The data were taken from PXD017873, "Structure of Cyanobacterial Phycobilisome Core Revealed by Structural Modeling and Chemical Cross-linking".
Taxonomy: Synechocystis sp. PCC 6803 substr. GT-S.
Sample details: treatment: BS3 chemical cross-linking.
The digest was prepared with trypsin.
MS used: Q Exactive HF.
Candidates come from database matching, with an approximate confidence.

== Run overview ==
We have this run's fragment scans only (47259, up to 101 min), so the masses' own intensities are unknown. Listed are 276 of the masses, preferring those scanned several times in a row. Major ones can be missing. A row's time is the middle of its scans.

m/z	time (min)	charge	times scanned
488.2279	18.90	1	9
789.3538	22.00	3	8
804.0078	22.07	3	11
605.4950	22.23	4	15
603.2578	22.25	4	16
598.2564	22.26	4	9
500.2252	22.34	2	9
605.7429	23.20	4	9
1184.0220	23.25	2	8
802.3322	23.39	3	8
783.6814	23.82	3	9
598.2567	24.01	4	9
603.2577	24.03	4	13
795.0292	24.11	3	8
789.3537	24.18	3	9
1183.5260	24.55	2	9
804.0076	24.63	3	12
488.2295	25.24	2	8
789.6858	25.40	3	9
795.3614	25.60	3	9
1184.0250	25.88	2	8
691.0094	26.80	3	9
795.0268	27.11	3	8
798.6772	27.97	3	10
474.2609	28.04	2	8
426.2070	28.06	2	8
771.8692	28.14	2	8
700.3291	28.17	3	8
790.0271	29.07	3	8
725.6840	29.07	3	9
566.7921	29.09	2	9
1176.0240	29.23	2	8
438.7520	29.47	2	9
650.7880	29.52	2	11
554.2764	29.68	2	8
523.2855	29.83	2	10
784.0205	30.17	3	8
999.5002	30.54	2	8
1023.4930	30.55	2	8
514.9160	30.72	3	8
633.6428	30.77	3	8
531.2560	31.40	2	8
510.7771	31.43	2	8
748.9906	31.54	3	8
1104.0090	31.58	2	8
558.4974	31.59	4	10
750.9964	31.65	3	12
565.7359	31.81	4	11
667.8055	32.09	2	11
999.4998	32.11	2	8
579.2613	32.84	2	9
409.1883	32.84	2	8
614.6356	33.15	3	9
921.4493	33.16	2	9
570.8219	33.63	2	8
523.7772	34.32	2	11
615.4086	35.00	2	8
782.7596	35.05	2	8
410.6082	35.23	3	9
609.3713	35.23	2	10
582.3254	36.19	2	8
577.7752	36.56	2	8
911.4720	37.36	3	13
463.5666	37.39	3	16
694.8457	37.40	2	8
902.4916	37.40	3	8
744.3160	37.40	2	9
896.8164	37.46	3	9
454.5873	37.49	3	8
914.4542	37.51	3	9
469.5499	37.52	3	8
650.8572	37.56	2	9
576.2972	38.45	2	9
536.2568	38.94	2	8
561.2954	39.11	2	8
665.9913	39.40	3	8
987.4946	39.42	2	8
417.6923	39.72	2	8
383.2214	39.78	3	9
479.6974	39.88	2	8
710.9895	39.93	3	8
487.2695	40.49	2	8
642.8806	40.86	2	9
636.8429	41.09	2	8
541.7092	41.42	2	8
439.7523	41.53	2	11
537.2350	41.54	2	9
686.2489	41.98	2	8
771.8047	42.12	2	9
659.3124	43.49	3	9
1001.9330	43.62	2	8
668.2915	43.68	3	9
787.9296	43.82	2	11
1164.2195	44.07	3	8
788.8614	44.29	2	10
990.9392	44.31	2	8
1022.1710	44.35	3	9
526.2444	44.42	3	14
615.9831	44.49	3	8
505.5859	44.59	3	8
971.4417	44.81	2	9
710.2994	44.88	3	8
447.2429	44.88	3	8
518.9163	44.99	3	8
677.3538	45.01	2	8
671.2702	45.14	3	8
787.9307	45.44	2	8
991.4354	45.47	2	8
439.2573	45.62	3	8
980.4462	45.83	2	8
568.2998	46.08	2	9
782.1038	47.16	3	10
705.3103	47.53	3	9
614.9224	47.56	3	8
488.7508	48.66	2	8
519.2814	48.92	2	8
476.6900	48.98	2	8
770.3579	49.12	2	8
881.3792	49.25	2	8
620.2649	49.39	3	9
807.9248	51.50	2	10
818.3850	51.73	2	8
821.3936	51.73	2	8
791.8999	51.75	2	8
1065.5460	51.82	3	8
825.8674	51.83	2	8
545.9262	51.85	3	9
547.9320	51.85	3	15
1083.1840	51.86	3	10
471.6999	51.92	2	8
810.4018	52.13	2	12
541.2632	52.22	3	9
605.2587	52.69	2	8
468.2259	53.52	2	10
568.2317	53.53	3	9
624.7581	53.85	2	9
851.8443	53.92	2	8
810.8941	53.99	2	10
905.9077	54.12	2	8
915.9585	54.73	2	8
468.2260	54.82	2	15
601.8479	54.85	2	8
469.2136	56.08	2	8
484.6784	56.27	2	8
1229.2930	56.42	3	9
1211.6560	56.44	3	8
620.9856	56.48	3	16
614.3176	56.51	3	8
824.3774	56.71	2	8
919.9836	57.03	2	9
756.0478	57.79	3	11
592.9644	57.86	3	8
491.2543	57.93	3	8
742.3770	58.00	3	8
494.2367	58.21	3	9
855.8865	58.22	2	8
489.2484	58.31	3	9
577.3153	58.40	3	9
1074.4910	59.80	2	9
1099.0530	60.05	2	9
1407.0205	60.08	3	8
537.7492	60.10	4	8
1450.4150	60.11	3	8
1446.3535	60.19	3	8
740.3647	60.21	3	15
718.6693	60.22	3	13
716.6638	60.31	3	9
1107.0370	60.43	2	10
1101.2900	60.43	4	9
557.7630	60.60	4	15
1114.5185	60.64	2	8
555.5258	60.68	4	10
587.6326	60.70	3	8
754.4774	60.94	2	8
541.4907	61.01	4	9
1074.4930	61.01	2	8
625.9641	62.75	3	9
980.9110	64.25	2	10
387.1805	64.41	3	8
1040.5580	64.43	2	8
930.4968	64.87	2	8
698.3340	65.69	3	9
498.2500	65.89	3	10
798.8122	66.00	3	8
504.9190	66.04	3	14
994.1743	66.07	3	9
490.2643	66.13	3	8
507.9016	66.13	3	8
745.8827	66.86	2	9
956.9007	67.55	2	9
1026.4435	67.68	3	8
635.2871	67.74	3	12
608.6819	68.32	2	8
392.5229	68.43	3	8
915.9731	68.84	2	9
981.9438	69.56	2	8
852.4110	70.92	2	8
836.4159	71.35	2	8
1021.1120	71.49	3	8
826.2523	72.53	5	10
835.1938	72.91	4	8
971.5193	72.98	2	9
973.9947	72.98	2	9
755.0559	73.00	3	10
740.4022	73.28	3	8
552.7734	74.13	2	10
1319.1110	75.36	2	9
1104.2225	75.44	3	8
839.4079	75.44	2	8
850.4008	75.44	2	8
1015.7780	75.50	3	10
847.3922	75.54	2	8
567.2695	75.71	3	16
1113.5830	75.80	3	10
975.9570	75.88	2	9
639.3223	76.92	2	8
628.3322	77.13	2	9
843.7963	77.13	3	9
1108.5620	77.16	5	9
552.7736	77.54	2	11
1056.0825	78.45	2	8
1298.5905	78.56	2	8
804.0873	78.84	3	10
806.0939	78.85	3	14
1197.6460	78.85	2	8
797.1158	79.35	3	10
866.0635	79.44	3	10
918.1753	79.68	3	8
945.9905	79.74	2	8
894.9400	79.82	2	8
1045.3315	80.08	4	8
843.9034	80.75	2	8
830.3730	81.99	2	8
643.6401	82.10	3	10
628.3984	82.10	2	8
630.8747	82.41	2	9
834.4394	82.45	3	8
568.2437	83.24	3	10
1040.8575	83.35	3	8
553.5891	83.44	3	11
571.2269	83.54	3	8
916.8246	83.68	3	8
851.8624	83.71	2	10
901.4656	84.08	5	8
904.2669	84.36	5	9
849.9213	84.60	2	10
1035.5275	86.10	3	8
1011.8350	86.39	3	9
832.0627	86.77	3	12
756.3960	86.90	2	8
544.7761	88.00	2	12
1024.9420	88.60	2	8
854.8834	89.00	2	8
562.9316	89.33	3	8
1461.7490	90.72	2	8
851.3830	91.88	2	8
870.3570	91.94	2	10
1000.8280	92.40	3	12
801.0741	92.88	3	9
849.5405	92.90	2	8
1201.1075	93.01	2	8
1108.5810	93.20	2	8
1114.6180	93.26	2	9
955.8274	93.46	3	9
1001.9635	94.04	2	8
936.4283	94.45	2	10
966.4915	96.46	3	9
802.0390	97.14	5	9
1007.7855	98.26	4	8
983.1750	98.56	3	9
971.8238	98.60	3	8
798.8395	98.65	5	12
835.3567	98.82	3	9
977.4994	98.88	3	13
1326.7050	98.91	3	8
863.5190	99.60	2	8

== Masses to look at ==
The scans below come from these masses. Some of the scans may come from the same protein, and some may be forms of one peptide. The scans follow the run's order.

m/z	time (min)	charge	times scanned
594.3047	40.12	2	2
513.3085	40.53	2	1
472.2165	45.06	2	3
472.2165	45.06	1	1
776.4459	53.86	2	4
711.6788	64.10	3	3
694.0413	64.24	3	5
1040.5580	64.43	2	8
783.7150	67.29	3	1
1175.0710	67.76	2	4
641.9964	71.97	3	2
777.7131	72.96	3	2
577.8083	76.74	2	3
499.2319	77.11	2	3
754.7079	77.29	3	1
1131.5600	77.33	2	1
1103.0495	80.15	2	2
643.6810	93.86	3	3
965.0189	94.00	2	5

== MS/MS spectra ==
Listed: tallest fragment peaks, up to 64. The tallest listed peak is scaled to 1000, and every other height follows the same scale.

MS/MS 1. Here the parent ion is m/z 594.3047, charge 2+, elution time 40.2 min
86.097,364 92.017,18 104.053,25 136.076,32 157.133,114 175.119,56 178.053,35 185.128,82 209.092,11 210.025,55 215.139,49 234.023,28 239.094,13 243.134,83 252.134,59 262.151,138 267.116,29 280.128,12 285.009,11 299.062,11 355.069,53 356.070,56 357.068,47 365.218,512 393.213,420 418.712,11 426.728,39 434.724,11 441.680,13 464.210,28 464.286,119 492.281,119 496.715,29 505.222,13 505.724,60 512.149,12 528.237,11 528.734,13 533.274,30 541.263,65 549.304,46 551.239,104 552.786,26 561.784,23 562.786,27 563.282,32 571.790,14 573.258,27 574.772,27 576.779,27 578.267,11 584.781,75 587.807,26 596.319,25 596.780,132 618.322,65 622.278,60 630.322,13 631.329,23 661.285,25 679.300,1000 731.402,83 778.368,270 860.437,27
Ions assigned: {"175.119": "y(1)", "262.151": "y(2)", "464.210": "y(4)", "551.239": "y(5)", "622.278": "y(6)", "679.300": "y(7)", "778.368": "y(8)", "661.285": "y(7)-H2O", "209.092": "b(2)-NH3", "280.128": "b(3)-NH3", "393.213": "b(4)-NH3", "492.281": "b(5)-NH3", "549.304": "b(6)-NH3", "157.133": "internal-AL-CO", "185.128": "internal-AL", "86.097": "L/I immonium"}
Top hit: QPALVGASSDSR
Posterior probability: 99%
Alternative assignments: nothing close
From: Phycobiliprotein ApcE (apcE, Q55544)

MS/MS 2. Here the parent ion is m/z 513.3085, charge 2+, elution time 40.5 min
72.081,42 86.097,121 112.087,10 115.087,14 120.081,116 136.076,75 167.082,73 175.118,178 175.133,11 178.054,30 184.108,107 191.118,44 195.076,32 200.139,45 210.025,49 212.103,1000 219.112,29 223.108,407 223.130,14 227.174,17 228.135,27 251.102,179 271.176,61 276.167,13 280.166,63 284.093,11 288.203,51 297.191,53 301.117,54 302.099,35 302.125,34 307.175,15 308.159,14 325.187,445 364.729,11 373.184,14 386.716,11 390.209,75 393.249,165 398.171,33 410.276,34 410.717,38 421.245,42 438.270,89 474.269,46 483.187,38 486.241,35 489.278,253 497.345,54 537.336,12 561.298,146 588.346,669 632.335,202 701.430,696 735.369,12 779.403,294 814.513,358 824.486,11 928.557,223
Ions assigned: {"175.118": "y(1)", "276.167": "y(2)", "390.209": "y(3)", "489.278": "y(4)", "588.346": "y(5)", "701.430": "y(6)", "814.513": "y(7)", "928.557": "y(8)", "212.103": "b(2)", "325.187": "b(3)", "438.270": "b(4)", "537.336": "b(5)", "373.184": "y(3)-NH3", "195.076": "b(2)-NH3", "307.175": "b(3)-H2O", "308.159": "b(3)-NH3", "421.245": "b(4)-NH3", "184.108": "a(2)", "297.191": "a(3)", "410.276": "a(4)", "200.139": "internal-NI-CO", "227.174": "internal-II", "228.135": "internal-NI", "72.081": "V immonium", "86.097": "L/I immonium", "112.087": "R-NH3 immonium"}
Top hit: PNIIVVNTR
Posterior probability: 99%
Alternative assignments: nothing close
From: Phycobiliprotein ApcE (apcE, Q55544)

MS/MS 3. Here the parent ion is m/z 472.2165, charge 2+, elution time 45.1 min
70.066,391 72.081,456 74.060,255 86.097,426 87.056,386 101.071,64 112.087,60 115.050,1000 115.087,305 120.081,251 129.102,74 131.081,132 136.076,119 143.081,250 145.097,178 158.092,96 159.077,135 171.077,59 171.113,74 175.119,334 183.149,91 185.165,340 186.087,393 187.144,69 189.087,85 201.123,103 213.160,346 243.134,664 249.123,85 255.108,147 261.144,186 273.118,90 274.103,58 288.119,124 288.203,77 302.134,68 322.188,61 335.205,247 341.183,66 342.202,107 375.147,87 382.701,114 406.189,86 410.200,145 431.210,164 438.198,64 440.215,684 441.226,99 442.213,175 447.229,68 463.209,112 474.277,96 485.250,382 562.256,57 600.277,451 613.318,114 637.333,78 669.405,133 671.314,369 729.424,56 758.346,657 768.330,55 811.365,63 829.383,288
Ions assigned: {"175.119": "y(1)", "322.188": "y(2)", "485.250": "y(3)", "600.277": "y(4)", "671.314": "y(5)", "758.346": "y(6)", "829.383": "y(7)", "115.050": "b(1)", "186.087": "b(2)", "273.118": "b(3)", "811.365": "y(7)-H2O", "406.189": "y(7)-H2O++", "255.108": "b(3)-H2O", "87.056": "a(1)", "158.092": "a(2)", "463.209": "parent-H2O++", "131.081": "internal-AS-CO", "159.077": "internal-AS", "274.103": "internal-SAD", "112.087": "R-NH3 immonium", "120.081": "F immonium", "136.076": "Y immonium"}
Top hit: (+43.01)-AASADYFR
Posterior probability: 90%
Alternative assignments: nothing close
From: Phycobiliprotein ApcE (apcE, Q55544)

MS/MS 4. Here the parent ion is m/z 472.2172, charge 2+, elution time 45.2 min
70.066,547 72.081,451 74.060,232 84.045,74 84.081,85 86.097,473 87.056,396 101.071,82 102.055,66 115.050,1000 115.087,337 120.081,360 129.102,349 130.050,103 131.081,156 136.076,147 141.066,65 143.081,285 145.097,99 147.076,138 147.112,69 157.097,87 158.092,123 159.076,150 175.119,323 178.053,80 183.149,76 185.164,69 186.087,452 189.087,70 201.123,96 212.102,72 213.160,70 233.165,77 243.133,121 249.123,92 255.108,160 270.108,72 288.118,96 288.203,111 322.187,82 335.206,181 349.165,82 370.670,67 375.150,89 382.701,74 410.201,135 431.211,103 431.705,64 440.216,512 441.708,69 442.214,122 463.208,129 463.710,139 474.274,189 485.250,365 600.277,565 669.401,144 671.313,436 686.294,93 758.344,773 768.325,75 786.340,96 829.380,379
The same precursor as scan 3 and at about the same time. Shared peaks include that scan's b(2), y(1), y(2), y(3), y(4), y(5), y(6) and y(7).
Ions assigned: {"175.119": "y(1)", "322.187": "y(2)", "485.250": "y(3)", "600.277": "y(4)", "671.313": "y(5)", "758.344": "y(6)", "829.380": "y(7)", "115.050": "b(1)", "186.087": "b(2)", "370.670": "y(6)-H2O++", "255.108": "b(3)-H2O", "87.056": "a(1)", "158.092": "a(2)", "463.208": "parent-H2O++", "131.081": "internal-AS-CO", "141.066": "internal-AS-H2O", "159.076": "internal-AS", "120.081": "F immonium", "136.076": "Y immonium", "463.710": "parent-H2O++ isotope"}
Top hit: (+43.01)-AASADYFR
Posterior probability: 90%
Alternative assignments: nothing close
From: Phycobiliprotein ApcE (apcE, Q55544)

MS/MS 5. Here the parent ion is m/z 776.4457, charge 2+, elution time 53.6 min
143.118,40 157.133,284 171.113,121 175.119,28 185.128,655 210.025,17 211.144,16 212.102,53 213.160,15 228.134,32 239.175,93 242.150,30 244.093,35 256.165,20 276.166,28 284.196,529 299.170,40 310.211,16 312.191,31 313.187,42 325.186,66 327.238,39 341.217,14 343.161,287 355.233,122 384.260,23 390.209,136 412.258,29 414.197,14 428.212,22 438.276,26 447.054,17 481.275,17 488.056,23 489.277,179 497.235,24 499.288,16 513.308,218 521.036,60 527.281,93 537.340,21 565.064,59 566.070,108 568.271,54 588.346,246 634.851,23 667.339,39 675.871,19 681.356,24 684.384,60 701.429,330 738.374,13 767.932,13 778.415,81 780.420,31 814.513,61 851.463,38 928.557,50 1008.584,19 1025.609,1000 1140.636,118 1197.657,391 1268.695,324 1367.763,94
Against scan 2, the neutral mass is about 526.27 Da heavier. Shared peaks include scan 2's y(1), y(2), y(3), y(4), y(5), y(6), y(7) and y(8). Shifted by that mass: that scan's b(2) to 738.374 (b(8) here), b(3) to 851.463 (b(9) here).
Ions assigned: {"175.119": "y(1)", "276.166": "y(2)", "390.209": "y(3)", "489.277": "y(4)", "588.346": "y(5)", "701.429": "y(6)", "814.513": "y(7)", "928.557": "y(8)", "1025.609": "y(9)", "513.308": "y(9)++", "1140.636": "y(10)", "1197.657": "y(11)", "1268.695": "y(12)", "634.851": "y(12)++", "1367.763": "y(13)", "684.384": "y(13)++", "185.128": "b(2)", "284.196": "b(3)", "355.233": "b(4)", "412.258": "b(5)", "527.281": "b(6)", "738.374": "b(8)", "851.463": "b(9)", "1008.584": "y(9)-NH3", "675.871": "y(13)-NH3++", "157.133": "a(2)", "327.238": "a(4)", "384.260": "a(5)", "499.288": "a(6)", "767.932": "parent-NH3++", "143.118": "internal-VA-CO", "171.113": "internal-VA", "212.102": "internal-PN", "213.160": "internal-IV", "228.134": "internal-NI", "244.093": "internal-AGD", "313.187": "internal-VVN", "325.186": "internal-PNI", "341.217": "internal-NII", "343.161": "internal-VAGD", "537.340": "internal-PNIIV"}
Top hit: AIVAGDPNIIVVNTR
Posterior probability: 99%
Alternative assignments: nothing close
From: Phycobiliprotein ApcE (apcE, Q55544)

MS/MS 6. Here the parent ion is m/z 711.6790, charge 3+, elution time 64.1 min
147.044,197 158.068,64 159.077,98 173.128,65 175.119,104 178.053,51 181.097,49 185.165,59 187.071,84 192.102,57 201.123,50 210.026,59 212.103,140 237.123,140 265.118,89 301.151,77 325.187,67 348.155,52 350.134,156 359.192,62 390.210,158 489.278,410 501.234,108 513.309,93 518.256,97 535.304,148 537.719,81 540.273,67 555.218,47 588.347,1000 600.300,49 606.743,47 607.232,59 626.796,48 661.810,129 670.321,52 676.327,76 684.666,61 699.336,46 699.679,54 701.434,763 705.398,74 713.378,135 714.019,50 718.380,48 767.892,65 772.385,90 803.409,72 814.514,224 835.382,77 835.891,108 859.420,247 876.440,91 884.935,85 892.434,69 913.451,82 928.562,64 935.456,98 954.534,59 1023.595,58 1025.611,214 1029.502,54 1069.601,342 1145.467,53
Against scan 5, this peptide measures about 581.14 Da heavier. Shared peaks include that scan's y(3), y(4), y(5), y(6), y(7), y(8), y(9) and y(9)++.
Ions assigned: {"175.119": "y(1)", "390.210": "y(3)", "489.278": "y(4)", "588.347": "y(5)", "701.434": "y(6)", "814.514": "y(7)", "928.562": "y(8)", "1025.611": "y(9)", "513.309": "y(9)++", "265.118": "b(2)", "348.155": "b(3)-H2O", "237.123": "a(2)", "212.103": "internal-PN", "325.187": "internal-PNI"}
Top hit: YTTYAIVAGDPNIIVVNTR with an iron(III) ion in place of three protons (+52.911 Da); the site is not settled
Posterior probability: 90%
Alternative assignments: nothing close
From: Phycobiliprotein ApcE (apcE, Q55544)

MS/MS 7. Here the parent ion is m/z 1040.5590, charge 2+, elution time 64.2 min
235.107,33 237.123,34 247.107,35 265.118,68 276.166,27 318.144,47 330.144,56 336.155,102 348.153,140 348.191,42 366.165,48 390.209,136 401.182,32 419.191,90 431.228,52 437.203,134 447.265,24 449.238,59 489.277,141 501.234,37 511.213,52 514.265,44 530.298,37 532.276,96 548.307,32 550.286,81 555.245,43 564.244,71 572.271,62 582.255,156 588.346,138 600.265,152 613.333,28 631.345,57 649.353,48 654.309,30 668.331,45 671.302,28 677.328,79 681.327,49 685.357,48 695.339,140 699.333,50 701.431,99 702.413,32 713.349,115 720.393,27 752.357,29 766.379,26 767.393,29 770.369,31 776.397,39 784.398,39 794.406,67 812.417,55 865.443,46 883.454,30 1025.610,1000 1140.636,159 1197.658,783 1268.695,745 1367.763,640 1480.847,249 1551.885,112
Compared with scan 6, the neutral mass is about 52.91 Da lighter. Shared peaks include scan 6's b(2), y(3), y(4), y(5), y(6) and y(9).
Ions assigned: {"276.166": "y(2)", "390.209": "y(3)", "489.277": "y(4)", "588.346": "y(5)", "701.431": "y(6)", "1025.610": "y(9)", "1140.636": "y(10)", "1197.658": "y(11)", "1268.695": "y(12)", "1367.763": "y(13)", "1480.847": "y(14)", "1551.885": "y(15)", "265.118": "b(2)", "366.165": "b(3)", "600.265": "b(5)", "713.349": "b(6)", "812.417": "b(7)", "883.454": "b(8)", "247.107": "b(2)-H2O", "348.153": "b(3)-H2O", "511.213": "b(4)-H2O", "582.255": "b(5)-H2O", "695.339": "b(6)-H2O", "794.406": "b(7)-H2O", "865.443": "b(8)-H2O", "237.123": "a(2)", "572.271": "a(5)", "685.357": "a(6)", "235.107": "internal-YA", "318.144": "internal-TYA-H2O", "336.155": "internal-TYA", "348.191": "internal-YAI", "437.203": "internal-TTYA", "449.238": "internal-TYAI"}
Top hit: YTTYAIVAGDPNIIVVNTR
Posterior probability: 99%
Alternative assignments: nothing close
From: Phycobiliprotein ApcE (apcE, Q55544)

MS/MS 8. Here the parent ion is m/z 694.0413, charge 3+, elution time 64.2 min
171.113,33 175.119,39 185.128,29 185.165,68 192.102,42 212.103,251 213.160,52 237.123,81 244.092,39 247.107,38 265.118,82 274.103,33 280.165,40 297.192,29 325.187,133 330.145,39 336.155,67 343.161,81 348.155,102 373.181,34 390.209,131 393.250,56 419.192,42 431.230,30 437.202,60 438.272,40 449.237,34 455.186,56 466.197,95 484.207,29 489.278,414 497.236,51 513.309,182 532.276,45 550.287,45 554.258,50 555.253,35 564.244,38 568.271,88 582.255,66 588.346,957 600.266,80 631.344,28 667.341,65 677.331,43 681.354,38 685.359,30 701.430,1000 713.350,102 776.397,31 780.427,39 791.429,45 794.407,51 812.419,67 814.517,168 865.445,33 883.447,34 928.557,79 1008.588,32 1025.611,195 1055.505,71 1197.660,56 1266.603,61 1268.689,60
Same neutral mass as scan 7, at another charge and at about the same time. Recurring here: that scan's b(8), y(3), y(4), y(5), y(6), y(9), y(11) and y(12).
Ions assigned: {"175.119": "y(1)", "390.209": "y(3)", "489.278": "y(4)", "588.346": "y(5)", "701.430": "y(6)", "814.517": "y(7)", "928.557": "y(8)", "1025.611": "y(9)", "513.309": "y(9)++", "1197.660": "y(11)", "1268.689": "y(12)", "265.118": "b(2)", "600.266": "b(5)", "713.350": "b(6)", "812.419": "b(7)", "883.447": "b(8)", "1055.505": "b(10)", "1266.603": "b(12)", "373.181": "y(3)-NH3", "1008.588": "y(9)-NH3", "247.107": "b(2)-H2O", "348.155": "b(3)-H2O", "582.255": "b(5)-H2O", "794.407": "b(7)-H2O", "865.445": "b(8)-H2O", "237.123": "a(2)", "685.359": "a(6)", "171.113": "internal-VA", "185.128": "internal-AI", "185.165": "internal-IV-CO", "212.103": "internal-PN", "213.160": "internal-IV", "244.092": "internal-AGD", "325.187": "internal-PNI", "336.155": "internal-TYA", "343.161": "internal-VAGD", "437.202": "internal-TTYA", "438.272": "internal-PNII", "449.237": "internal-TYAI"}
Top hit: YTTYAIVAGDPNIIVVNTR
Posterior probability: 95%
Alternative assignments: nothing close
From: Phycobiliprotein ApcE (apcE, Q55544)

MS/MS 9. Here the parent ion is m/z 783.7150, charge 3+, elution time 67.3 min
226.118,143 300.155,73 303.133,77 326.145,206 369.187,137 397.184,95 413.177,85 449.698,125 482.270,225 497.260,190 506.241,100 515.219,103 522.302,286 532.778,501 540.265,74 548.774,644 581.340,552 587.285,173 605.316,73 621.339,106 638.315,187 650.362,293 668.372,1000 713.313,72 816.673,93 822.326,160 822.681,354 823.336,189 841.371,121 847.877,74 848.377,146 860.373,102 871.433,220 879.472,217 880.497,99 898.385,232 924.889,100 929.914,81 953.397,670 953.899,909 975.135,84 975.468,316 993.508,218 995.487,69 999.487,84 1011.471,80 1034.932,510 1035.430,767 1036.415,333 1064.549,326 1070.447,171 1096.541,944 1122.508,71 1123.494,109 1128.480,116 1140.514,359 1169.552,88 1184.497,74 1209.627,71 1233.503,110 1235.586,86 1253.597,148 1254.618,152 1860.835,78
Ions assigned: {"621.339": "y(6)", "871.433": "y(8)", "999.487": "y(9)", "1096.541": "y(10)", "548.774": "y(10)++", "1209.627": "y(11)", "605.316": "y(11)++", "713.313": "b(7)", "841.371": "b(8)", "898.385": "b(9)", "1011.471": "b(10)", "1140.514": "b(11)", "1253.597": "b(12)", "540.265": "y(10)-NH3++", "1122.508": "b(11)-H2O", "1123.494": "b(11)-NH3", "1235.586": "b(12)-H2O", "300.155": "internal-GLE"}
Top hit: QGPSN(+0.98)DIQGLELPQSYFNAAAK
Posterior probability: 70%
Alternative assignments: Q(+0.98)GPSNDIQGLELPQSYFNAAAK 10%; QGPSNDIQ(+0.98)GLELPQSYFNAAAK 5%
These differ only in where the modification sits.
From: Phycobiliprotein ApcE (apcE, Q55544)

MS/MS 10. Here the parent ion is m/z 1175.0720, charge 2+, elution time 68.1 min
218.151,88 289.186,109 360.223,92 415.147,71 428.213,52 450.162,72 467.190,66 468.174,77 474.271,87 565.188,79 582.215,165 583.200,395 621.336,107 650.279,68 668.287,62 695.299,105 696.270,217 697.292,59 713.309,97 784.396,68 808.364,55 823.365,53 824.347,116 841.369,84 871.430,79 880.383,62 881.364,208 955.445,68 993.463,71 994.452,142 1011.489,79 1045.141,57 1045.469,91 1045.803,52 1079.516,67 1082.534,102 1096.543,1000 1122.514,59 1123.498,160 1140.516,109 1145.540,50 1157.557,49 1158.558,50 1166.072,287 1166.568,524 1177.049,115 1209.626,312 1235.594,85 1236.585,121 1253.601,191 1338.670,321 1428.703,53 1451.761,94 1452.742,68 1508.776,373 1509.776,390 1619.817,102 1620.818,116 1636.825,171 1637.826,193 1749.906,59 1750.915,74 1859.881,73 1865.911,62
Ions assigned: {"218.151": "y(2)", "289.186": "y(3)", "360.223": "y(4)", "474.271": "y(5)", "621.336": "y(6)", "784.396": "y(7)", "871.430": "y(8)", "1096.543": "y(10)", "1209.626": "y(11)", "1338.670": "y(12)", "1451.761": "y(13)", "1508.776": "y(14)", "1636.825": "y(15)", "1749.906": "y(16)", "1082.534": "y(20)++", "713.309": "b(7)", "841.369": "b(8)", "1140.516": "b(11)", "1253.601": "b(12)", "1079.516": "y(10)-NH3", "1619.817": "y(15)-NH3", "467.190": "b(5)-H2O", "468.174": "b(5)-NH3", "582.215": "b(6)-H2O", "583.200": "b(6)-NH3", "695.299": "b(7)-H2O", "823.365": "b(8)-H2O", "824.347": "b(8)-NH3", "880.383": "b(9)-H2O", "881.364": "b(9)-NH3", "993.463": "b(10)-H2O", "994.452": "b(10)-NH3", "1122.514": "b(11)-H2O", "1123.498": "b(11)-NH3", "1235.594": "b(12)-H2O", "1236.585": "b(12)-NH3", "1166.072": "parent-H2O++", "1166.568": "parent-NH3++", "415.147": "internal-PSN(+0.98)D", "428.213": "internal-QGLE", "1509.776": "y(14) isotope", "1620.818": "y(15)-NH3 isotope", "1637.826": "y(15) isotope", "1750.915": "y(16) isotope"}
Top hit: QGPSN(+0.98)DIQGLELPQSYFNAAAK
Posterior probability: 90%
Alternative assignments: nothing close
From: Phycobiliprotein ApcE (apcE, Q55544)

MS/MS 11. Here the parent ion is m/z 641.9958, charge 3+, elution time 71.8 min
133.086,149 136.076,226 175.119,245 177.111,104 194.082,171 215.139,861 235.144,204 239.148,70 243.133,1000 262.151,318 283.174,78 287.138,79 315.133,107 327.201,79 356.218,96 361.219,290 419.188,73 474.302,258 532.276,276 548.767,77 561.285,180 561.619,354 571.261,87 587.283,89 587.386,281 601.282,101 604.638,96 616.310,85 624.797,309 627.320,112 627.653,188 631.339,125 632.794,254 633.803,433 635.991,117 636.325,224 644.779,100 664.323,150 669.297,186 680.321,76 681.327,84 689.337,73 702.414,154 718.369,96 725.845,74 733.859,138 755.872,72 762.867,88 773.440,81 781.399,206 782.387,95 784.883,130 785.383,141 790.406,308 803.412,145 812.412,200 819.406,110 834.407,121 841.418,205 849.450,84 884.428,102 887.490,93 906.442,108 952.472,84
Ions assigned: {"175.119": "y(1)", "262.151": "y(2)", "361.219": "y(3)", "474.302": "y(4)", "587.386": "y(5)", "702.414": "y(6)", "887.490": "y(8)", "784.883": "y(14)++", "841.418": "y(15)++", "561.285": "y(15)+++", "243.133": "b(2)", "356.218": "b(3)", "215.139": "a(2)", "635.991": "parent-H2O+++", "636.325": "parent-NH3+++", "561.619": "y(15)+++ isotope", "785.383": "y(14)++ isotope"}
Top hit: LEIAETLTQNADLIVSR with a calcium ion in place of two protons (+37.947 Da); the site is not settled
Posterior probability: 90%
Alternative assignments: nothing close
From: Phycobiliprotein ApcE (apcE, Q55544)

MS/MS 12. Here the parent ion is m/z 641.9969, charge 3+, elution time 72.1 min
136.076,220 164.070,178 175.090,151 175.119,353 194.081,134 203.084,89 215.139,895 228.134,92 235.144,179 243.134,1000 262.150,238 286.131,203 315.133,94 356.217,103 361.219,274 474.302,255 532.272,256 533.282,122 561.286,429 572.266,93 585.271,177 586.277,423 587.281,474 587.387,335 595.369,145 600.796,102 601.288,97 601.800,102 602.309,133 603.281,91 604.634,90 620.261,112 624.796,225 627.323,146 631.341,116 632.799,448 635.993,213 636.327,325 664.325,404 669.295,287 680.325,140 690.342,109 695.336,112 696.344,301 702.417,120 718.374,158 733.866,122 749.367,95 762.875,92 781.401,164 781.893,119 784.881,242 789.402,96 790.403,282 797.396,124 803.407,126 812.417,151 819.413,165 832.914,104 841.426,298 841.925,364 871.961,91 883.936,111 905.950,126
The same precursor as scan 11 and at about the same time. A modification may sit on another residue here, which would move the fragments between the two sites. The peaks in common include scan 11's y(2), y(3), y(4), y(5), y(6), y(14)++, y(15)++ and y(15)+++.
Ions assigned: {"175.119": "y(1)", "262.150": "y(2)", "361.219": "y(3)", "474.302": "y(4)", "587.387": "y(5)", "702.417": "y(6)", "749.367": "y(13)++", "784.881": "y(14)++", "841.426": "y(15)++", "561.286": "y(15)+++", "905.950": "y(16)++", "243.134": "b(2)", "356.217": "b(3)", "832.914": "y(15)-NH3++", "215.139": "a(2)", "635.993": "parent-H2O+++", "636.327": "parent-NH3+++", "841.925": "y(15)++ isotope"}
Top hit: LEIAETLTQNADLIVSR, carrying a potassium ion in place of a proton (+37.956 Da) at an undetermined site
Posterior probability: 90%
Alternative assignments: nothing close
From: Phycobiliprotein ApcE (apcE, Q55544)

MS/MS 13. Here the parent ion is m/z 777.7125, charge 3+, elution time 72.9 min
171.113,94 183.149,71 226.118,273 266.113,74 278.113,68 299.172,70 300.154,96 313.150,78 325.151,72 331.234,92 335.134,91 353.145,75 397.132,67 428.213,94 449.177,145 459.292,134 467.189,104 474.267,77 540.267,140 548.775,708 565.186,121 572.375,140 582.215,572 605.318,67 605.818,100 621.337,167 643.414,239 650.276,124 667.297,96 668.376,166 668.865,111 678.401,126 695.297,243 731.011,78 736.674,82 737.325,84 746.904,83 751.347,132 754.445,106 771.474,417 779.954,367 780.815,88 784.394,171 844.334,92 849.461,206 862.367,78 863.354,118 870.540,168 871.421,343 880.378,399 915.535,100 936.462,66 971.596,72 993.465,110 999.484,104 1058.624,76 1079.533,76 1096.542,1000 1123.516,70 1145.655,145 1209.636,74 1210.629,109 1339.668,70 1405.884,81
Against scan 10, this peptide measures about 18.01 Da lighter. The peaks in common include that scan's y(5), y(6), y(7), y(8), y(10) and y(11). Moved by the same mass: scan 10's b(7) to 695.297.
Ions assigned: {"474.267": "y(5)", "621.337": "y(6)", "784.394": "y(7)", "871.421": "y(8)", "999.484": "y(9)", "1096.542": "y(10)", "548.775": "y(10)++", "1209.636": "y(11)", "605.318": "y(11)++", "266.113": "b(3)", "353.145": "b(4)", "467.189": "b(5)", "582.215": "b(6)", "695.297": "b(7)", "880.378": "b(9)", "993.465": "b(10)", "540.267": "y(10)-NH3++", "335.134": "b(4)-H2O", "449.177": "b(5)-H2O", "565.186": "b(6)-NH3", "862.367": "b(9)-H2O", "863.354": "b(9)-NH3", "325.151": "a(4)", "171.113": "internal-GL", "226.118": "internal-PQ", "299.172": "internal-IQG", "300.154": "internal-GLE", "313.150": "internal-PQS", "428.213": "internal-QGLE", "737.325": "internal-PQSYFN", "605.818": "y(11)++ isotope", "1210.629": "y(11) isotope"}
Top hit: (-17.03)-QGPSNDIQGLELPQSYFNAAAK
Posterior probability: 99%
Alternative assignments: nothing close
From: Phycobiliprotein ApcE (apcE, Q55544)

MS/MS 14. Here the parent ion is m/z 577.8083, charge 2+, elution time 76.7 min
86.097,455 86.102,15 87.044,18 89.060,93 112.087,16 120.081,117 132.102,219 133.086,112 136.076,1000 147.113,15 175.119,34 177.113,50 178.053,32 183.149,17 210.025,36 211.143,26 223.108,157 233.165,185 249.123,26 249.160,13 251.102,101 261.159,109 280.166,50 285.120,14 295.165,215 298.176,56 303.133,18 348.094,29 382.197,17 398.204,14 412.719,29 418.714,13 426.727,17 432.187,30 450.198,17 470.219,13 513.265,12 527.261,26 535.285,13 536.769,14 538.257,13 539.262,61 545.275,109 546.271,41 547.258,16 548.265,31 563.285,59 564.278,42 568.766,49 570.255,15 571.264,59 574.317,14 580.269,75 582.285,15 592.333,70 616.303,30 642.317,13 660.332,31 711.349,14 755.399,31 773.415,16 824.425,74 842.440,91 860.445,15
Ions assigned: {"132.102": "y(1)", "295.165": "y(2)", "382.197": "y(3)", "592.333": "y(5)", "261.159": "b(2)", "563.285": "b(6)", "660.332": "b(7)", "773.415": "b(8)", "860.445": "b(9)", "574.317": "y(5)-H2O", "545.275": "b(6)-H2O", "642.317": "b(7)-H2O", "842.440": "b(9)-H2O", "233.165": "a(2)", "535.285": "a(6)", "183.149": "internal-PL-CO", "211.143": "internal-PL", "223.108": "internal-SY-CO", "249.123": "internal-FT", "251.102": "internal-SY", "280.166": "internal-SPL-H2O", "298.176": "internal-SPL", "86.097": "L/I immonium", "120.081": "F immonium", "136.076": "Y immonium"}
Top hit: IFTGGSPLSYL
Posterior probability: 99%
Alternative assignments: nothing close
From: Phycobiliprotein ApcE (apcE, Q55544)

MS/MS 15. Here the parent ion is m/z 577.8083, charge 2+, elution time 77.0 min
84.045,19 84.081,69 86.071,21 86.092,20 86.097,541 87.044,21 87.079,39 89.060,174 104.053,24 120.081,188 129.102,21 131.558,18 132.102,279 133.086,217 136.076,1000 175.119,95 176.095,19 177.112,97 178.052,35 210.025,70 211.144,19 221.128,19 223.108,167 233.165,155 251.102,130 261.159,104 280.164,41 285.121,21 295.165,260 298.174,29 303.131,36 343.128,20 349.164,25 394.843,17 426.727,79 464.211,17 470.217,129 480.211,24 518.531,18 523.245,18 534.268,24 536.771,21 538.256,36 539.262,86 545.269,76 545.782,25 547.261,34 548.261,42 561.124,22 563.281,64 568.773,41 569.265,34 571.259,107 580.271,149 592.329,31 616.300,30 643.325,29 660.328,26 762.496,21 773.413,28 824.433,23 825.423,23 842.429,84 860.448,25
The same precursor as scan 14 and at about the same time. Recurring here: that scan's b(2), b(6), b(7), b(8), b(9), y(1), y(2) and y(5).
Ions assigned: {"132.102": "y(1)", "295.165": "y(2)", "592.329": "y(5)", "261.159": "b(2)", "563.281": "b(6)", "660.328": "b(7)", "773.413": "b(8)", "860.448": "b(9)", "545.269": "b(6)-H2O", "842.429": "b(9)-H2O", "233.165": "a(2)", "211.144": "internal-PL", "223.108": "internal-SY-CO", "251.102": "internal-SY", "280.164": "internal-SPL-H2O", "298.174": "internal-SPL", "303.131": "internal-TGGS", "86.097": "L/I immonium", "120.081": "F immonium", "136.076": "Y immonium"}
Top hit: IFTGGSPLSYL
Posterior probability: 99%
Alternative assignments: nothing close
From: Phycobiliprotein ApcE (apcE, Q55544)

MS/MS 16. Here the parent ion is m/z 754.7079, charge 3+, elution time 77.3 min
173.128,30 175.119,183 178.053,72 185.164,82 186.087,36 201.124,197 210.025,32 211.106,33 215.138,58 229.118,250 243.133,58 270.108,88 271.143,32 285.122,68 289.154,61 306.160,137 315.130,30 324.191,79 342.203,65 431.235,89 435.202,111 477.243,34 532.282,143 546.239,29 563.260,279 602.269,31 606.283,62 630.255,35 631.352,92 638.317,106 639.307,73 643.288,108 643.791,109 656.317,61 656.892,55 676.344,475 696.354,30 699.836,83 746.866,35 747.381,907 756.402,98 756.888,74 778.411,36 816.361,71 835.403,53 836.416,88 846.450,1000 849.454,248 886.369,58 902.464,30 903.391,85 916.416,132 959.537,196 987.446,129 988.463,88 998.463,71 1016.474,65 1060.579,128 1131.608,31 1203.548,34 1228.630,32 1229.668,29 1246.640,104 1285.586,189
Ions assigned: {"175.119": "y(1)", "306.160": "y(2)", "435.202": "y(3)", "563.260": "y(4)", "676.344": "y(5)", "747.381": "y(6)", "846.450": "y(7)", "959.537": "y(8)", "1060.579": "y(9)", "1131.608": "y(10)", "1246.640": "y(11)", "229.118": "b(2)", "342.203": "b(3)", "656.317": "b(6)", "816.361": "b(7)", "903.391": "b(8)", "1016.474": "b(9)", "546.239": "y(4)-NH3", "1228.630": "y(11)-H2O", "211.106": "b(2)-H2O", "324.191": "b(3)-H2O", "638.317": "b(6)-H2O", "639.307": "b(6)-NH3", "886.369": "b(8)-NH3", "998.463": "b(9)-H2O", "1285.586": "b(12)-H2O", "201.124": "a(2)", "186.087": "internal-NA", "215.138": "internal-TI", "243.133": "internal-IE", "315.130": "internal-ENA"}
Top hit: EVIENAC(+57.02)SIDATIVAIQEMR
Posterior probability: 99%
Alternative assignments: nothing close
From: Phycobiliprotein ApcE (apcE, Q55544)

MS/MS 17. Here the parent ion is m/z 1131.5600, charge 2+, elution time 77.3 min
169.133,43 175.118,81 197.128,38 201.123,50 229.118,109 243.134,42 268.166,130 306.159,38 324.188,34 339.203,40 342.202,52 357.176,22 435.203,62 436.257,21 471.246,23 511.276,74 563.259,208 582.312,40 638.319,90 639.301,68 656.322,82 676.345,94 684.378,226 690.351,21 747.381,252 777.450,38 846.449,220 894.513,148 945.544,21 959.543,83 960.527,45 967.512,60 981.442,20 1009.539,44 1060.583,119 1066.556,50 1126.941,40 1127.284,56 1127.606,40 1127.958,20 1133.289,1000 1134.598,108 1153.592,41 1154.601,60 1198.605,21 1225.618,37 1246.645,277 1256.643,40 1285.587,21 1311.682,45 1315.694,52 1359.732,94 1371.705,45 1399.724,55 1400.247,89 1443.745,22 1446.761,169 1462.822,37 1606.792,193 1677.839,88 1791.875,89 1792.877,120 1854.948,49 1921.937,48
Same neutral mass as scan 16, at another charge and at about the same time. The peaks in common include that scan's y(3), y(4), y(5), y(6), y(7), y(8), y(9) and y(11).
Ions assigned: {"175.118": "y(1)", "306.159": "y(2)", "435.203": "y(3)", "563.259": "y(4)", "676.345": "y(5)", "747.381": "y(6)", "846.449": "y(7)", "959.543": "y(8)", "1060.583": "y(9)", "1246.645": "y(11)", "1359.732": "y(12)", "1446.761": "y(13)", "1606.792": "y(14)", "1677.839": "y(15)", "1791.875": "y(16)", "229.118": "b(2)", "342.202": "b(3)", "471.246": "b(4)", "656.322": "b(6)", "324.188": "b(3)-H2O", "638.319": "b(6)-H2O", "639.301": "b(6)-NH3", "201.123": "a(2)", "243.134": "internal-IE", "357.176": "internal-IEN", "1792.877": "y(16) isotope"}
Top hit: EVIENAC(+57.02)SIDATIVAIQEMR
Posterior probability: 99%
Alternative assignments: nothing close
From: Phycobiliprotein ApcE (apcE, Q55544)

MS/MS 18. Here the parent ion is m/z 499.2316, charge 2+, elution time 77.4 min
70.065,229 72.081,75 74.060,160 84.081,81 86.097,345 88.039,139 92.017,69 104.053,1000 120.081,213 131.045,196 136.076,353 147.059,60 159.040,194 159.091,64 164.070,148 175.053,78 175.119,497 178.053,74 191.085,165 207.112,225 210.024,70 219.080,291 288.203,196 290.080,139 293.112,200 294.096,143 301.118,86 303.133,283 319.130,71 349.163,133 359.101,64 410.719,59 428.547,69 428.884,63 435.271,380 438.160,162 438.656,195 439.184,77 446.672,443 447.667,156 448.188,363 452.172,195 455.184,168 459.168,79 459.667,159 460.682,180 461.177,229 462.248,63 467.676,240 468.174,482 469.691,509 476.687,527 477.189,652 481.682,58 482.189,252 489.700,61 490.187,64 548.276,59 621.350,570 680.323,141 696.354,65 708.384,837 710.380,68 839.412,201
Ions assigned: {"175.119": "y(1)", "288.203": "y(2)", "435.271": "y(3)", "621.350": "y(4)", "708.384": "y(5)", "159.040": "b(1)", "290.080": "b(2)", "359.101": "b(3)-H2O", "131.045": "a(1)", "86.097": "L/I immonium", "88.039": "D immonium", "104.053": "M immonium", "120.081": "F immonium", "159.091": "W immonium"}
Top hit: (+43.01)-DMSWFLR
Posterior probability: 85%
Alternative assignments: nothing close
From: Phycobiliprotein ApcE (apcE, Q55544)

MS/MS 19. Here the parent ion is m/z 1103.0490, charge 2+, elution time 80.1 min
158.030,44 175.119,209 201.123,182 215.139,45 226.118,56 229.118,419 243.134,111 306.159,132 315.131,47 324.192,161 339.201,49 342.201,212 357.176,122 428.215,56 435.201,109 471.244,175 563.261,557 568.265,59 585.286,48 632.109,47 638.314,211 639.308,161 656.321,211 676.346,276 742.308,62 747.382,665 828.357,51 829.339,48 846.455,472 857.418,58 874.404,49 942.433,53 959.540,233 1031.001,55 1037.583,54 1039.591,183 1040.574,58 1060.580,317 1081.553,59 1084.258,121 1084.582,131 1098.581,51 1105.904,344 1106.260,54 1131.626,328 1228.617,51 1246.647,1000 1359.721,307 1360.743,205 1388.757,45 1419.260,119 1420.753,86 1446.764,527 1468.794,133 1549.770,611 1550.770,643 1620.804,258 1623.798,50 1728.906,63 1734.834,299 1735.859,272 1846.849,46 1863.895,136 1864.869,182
Compared with scan 16, the neutral mass is about 57.02 Da lighter. The peaks in common include scan 16's y(4), y(5), y(6), y(7), y(8), y(9), y(10) and y(11).
Ions assigned: {"175.119": "y(1)", "306.159": "y(2)", "435.201": "y(3)", "563.261": "y(4)", "676.346": "y(5)", "747.382": "y(6)", "846.455": "y(7)", "959.540": "y(8)", "1060.580": "y(9)", "1131.626": "y(10)", "1246.647": "y(11)", "1359.721": "y(12)", "1446.764": "y(13)", "1549.770": "y(14)", "1620.804": "y(15)", "1734.834": "y(16)", "1863.895": "y(17)", "229.118": "b(2)", "342.201": "b(3)", "471.244": "b(4)", "585.286": "b(5)", "656.321": "b(6)", "1846.849": "y(17)-NH3", "324.192": "b(3)-H2O", "568.265": "b(5)-NH3", "638.314": "b(6)-H2O", "742.308": "b(7)-NH3", "828.357": "b(8)-H2O", "829.339": "b(8)-NH3", "942.433": "b(9)-NH3", "201.123": "a(2)", "215.139": "internal-TI", "243.134": "internal-IE", "315.131": "internal-ENA", "357.176": "internal-IEN", "428.215": "internal-IENA", "1550.770": "y(14) isotope"}
Top hit: EVIENACSIDATIVAIQEMR
Posterior probability: 99%
Alternative assignments: nothing close
From: Phycobiliprotein ApcE (apcE, Q55544)

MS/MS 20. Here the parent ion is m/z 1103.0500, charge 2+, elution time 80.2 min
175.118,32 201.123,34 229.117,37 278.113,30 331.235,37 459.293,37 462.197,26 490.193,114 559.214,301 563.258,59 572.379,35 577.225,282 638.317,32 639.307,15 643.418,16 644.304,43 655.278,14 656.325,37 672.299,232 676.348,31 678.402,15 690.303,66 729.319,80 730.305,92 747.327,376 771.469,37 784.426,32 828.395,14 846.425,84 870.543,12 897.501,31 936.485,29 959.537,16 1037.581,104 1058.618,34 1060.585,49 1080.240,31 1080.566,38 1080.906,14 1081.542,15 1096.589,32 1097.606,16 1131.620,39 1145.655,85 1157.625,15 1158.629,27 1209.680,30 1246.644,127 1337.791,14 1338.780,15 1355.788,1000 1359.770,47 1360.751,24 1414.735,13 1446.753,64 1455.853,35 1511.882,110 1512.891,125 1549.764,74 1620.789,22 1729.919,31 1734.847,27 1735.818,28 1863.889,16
Same precursor as scan 19 and at about the same time. The peaks in common include scan 19's y(9), y(10), y(11), y(13), y(14), y(15), y(16) and y(17).
Ions assigned: {"175.118": "y(1)", "563.258": "y(4)", "676.348": "y(5)", "959.537": "y(8)", "1060.585": "y(9)", "1131.620": "y(10)", "1246.644": "y(11)", "1446.753": "y(13)", "1549.764": "y(14)", "1620.789": "y(15)", "1734.847": "y(16)", "1863.889": "y(17)", "229.117": "b(2)", "656.325": "b(6)", "638.317": "b(6)-H2O", "639.307": "b(6)-NH3", "201.123": "a(2)"}
Top hit: EVIENACSIDATIVAIQEMR
Posterior probability: 99%
Alternative assignments: nothing close
From: Phycobiliprotein ApcE (apcE, Q55544)

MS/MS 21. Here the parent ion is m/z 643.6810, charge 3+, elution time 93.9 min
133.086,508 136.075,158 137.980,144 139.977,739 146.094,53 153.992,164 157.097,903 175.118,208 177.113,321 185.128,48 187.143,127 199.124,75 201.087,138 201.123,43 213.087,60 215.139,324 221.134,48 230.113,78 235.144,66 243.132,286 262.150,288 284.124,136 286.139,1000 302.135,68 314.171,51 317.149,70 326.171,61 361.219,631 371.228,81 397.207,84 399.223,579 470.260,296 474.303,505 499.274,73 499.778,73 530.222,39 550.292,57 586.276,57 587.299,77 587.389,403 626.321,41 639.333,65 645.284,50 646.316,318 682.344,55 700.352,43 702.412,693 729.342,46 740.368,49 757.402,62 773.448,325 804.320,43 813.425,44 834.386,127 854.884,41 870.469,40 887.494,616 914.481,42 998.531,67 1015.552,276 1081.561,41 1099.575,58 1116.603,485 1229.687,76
Relative to scan 12, this peptide measures about 5.05 Da heavier. Shared peaks include scan 12's y(1), y(2), y(3), y(4), y(5) and y(6).
Ions assigned: {"175.118": "y(1)", "262.150": "y(2)", "361.219": "y(3)", "474.303": "y(4)", "587.389": "y(5)", "702.412": "y(6)", "773.448": "y(7)", "887.494": "y(8)", "1015.552": "y(9)", "1116.603": "y(10)", "1229.687": "y(11)", "157.097": "b(1)", "286.139": "b(2)", "399.223": "b(3)", "470.260": "b(4)", "700.352": "b(6)", "914.481": "b(8)", "870.469": "y(8)-NH3", "998.531": "y(9)-NH3", "499.274": "y(9)-H2O++", "1099.575": "y(10)-NH3", "550.292": "y(10)-NH3++", "757.402": "y(14)-NH3++", "682.344": "b(6)-H2O", "371.228": "a(3)", "185.128": "internal-IA", "187.143": "internal-TL-CO", "201.087": "internal-AE", "215.139": "internal-TL", "230.113": "internal-TQ", "243.132": "internal-EI", "284.124": "internal-AET-H2O", "302.135": "internal-AET", "314.171": "internal-EIA", "499.778": "y(9)-H2O++ isotope"}
Top hit: (+43.01)-LEIAETLTQNADLIVSR
Posterior probability: 85%
Alternative assignments: nothing close
From: Phycobiliprotein ApcE (apcE, Q55544)

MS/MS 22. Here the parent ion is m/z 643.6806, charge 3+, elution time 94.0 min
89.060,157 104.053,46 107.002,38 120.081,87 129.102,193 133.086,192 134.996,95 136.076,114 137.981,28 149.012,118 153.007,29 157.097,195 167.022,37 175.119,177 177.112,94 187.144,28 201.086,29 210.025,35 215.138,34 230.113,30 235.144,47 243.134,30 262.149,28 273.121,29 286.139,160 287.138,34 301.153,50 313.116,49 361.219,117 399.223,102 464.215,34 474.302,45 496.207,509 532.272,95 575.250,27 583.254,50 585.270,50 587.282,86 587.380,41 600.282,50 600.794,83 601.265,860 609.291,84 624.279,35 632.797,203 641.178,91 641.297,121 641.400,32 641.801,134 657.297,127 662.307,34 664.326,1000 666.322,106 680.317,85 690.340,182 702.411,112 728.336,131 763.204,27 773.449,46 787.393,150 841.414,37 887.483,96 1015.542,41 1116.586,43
Same precursor as scan 21 and at about the same time. Recurring here: that scan's y(3), y(4), y(5), y(6), y(7), y(8), y(9) and y(10).
Ions assigned: {"175.119": "y(1)", "262.149": "y(2)", "361.219": "y(3)", "474.302": "y(4)", "587.380": "y(5)", "702.411": "y(6)", "773.449": "y(7)", "887.483": "y(8)", "1015.542": "y(9)", "1116.586": "y(10)", "157.097": "b(1)", "286.139": "b(2)", "399.223": "b(3)", "129.102": "a(1)"}
Top hit: (+43.01)-LEIAETLTQNADLIVSR
Posterior probability: 90%
Alternative assignments: nothing close
From: Phycobiliprotein ApcE (apcE, Q55544)

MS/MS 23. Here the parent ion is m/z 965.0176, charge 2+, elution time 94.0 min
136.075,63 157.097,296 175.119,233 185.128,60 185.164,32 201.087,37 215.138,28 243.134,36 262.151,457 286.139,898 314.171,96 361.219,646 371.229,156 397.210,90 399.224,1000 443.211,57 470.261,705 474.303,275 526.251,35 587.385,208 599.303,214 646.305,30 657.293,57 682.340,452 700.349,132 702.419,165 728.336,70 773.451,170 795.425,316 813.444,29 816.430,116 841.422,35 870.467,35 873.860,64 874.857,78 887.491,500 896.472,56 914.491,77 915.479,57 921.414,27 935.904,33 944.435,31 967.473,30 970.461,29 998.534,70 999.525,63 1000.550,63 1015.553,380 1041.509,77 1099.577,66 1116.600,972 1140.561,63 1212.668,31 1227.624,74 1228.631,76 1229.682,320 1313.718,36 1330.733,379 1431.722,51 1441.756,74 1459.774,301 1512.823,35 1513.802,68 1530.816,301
Same neutral mass as scan 21, at another charge and at about the same time. The peaks in common include that scan's y(4), y(5), y(6), y(7), y(8), y(9), y(10) and y(11).
Ions assigned: {"175.119": "y(1)", "262.151": "y(2)", "361.219": "y(3)", "474.303": "y(4)", "587.385": "y(5)", "702.419": "y(6)", "773.451": "y(7)", "887.491": "y(8)", "1015.553": "y(9)", "1116.600": "y(10)", "1229.682": "y(11)", "1330.733": "y(12)", "1459.774": "y(13)", "1530.816": "y(14)", "157.097": "b(1)", "286.139": "b(2)", "399.224": "b(3)", "470.261": "b(4)", "599.303": "b(5)", "700.349": "b(6)", "914.491": "b(8)", "1227.624": "b(11)", "870.467": "y(8)-NH3", "998.534": "y(9)-NH3", "1099.577": "y(10)-NH3", "1212.668": "y(11)-NH3", "1441.756": "y(13)-H2O", "682.340": "b(6)-H2O", "795.425": "b(7)-H2O", "896.472": "b(8)-H2O", "371.229": "a(3)", "185.128": "internal-IA", "201.087": "internal-AE", "215.138": "internal-TL", "243.134": "internal-EI", "314.171": "internal-EIA", "443.211": "internal-EIAE", "1228.631": "b(11) isotope"}
Top hit: (+43.01)-LEIAETLTQNADLIVSR
Posterior probability: 90%
Alternative assignments: nothing close
From: Phycobiliprotein ApcE (apcE, Q55544)

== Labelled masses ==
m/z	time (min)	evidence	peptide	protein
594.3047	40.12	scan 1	QPALVGASSDSR	apcE
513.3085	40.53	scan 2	PNIIVVNTR	apcE
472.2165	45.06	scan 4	(+43.01)-AASADYFR	apcE
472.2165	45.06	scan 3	(+43.01)-AASADYFR	apcE
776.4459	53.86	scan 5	AIVAGDPNIIVVNTR	apcE
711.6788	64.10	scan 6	YTTYAIVAGDPNIIVVNTR, carrying an iron(III) ion in place of three protons (+52.911 Da) at an undetermined site	apcE
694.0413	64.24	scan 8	YTTYAIVAGDPNIIVVNTR	apcE
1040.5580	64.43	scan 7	YTTYAIVAGDPNIIVVNTR	apcE
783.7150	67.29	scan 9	QGPSN(+0.98)DIQGLELPQSYFNAAAK (site uncertain)	apcE
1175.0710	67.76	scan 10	QGPSN(+0.98)DIQGLELPQSYFNAAAK	apcE
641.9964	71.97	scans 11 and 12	LEIAETLTQNADLIVSR + a calcium ion in place of two protons (+37.947 Da) (site open)	apcE
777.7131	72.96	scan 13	(-17.03)-QGPSNDIQGLELPQSYFNAAAK	apcE
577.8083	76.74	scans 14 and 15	IFTGGSPLSYL	apcE
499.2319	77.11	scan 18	(+43.01)-DMSWFLR	apcE
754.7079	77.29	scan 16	EVIENAC(+57.02)SIDATIVAIQEMR	apcE
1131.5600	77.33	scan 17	EVIENAC(+57.02)SIDATIVAIQEMR	apcE
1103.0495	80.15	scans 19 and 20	EVIENACSIDATIVAIQEMR	apcE
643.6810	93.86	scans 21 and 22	(+43.01)-LEIAETLTQNADLIVSR	apcE
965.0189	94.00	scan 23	(+43.01)-LEIAETLTQNADLIVSR	apcE

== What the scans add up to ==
- Scans 1, 2, 3, 4, 5, 6, 7, 8, 9, 10, 11, 12, 13, 14, 15, 16, 17, 18, 19, 20, 21, 22 and 23: 10 peptides of Phycobiliprotein ApcE (apcE, Q55544). These scans cover residues 54-70, 75-85, 92-103, 155-180, 184-211 and 242-263 of its 896 residues.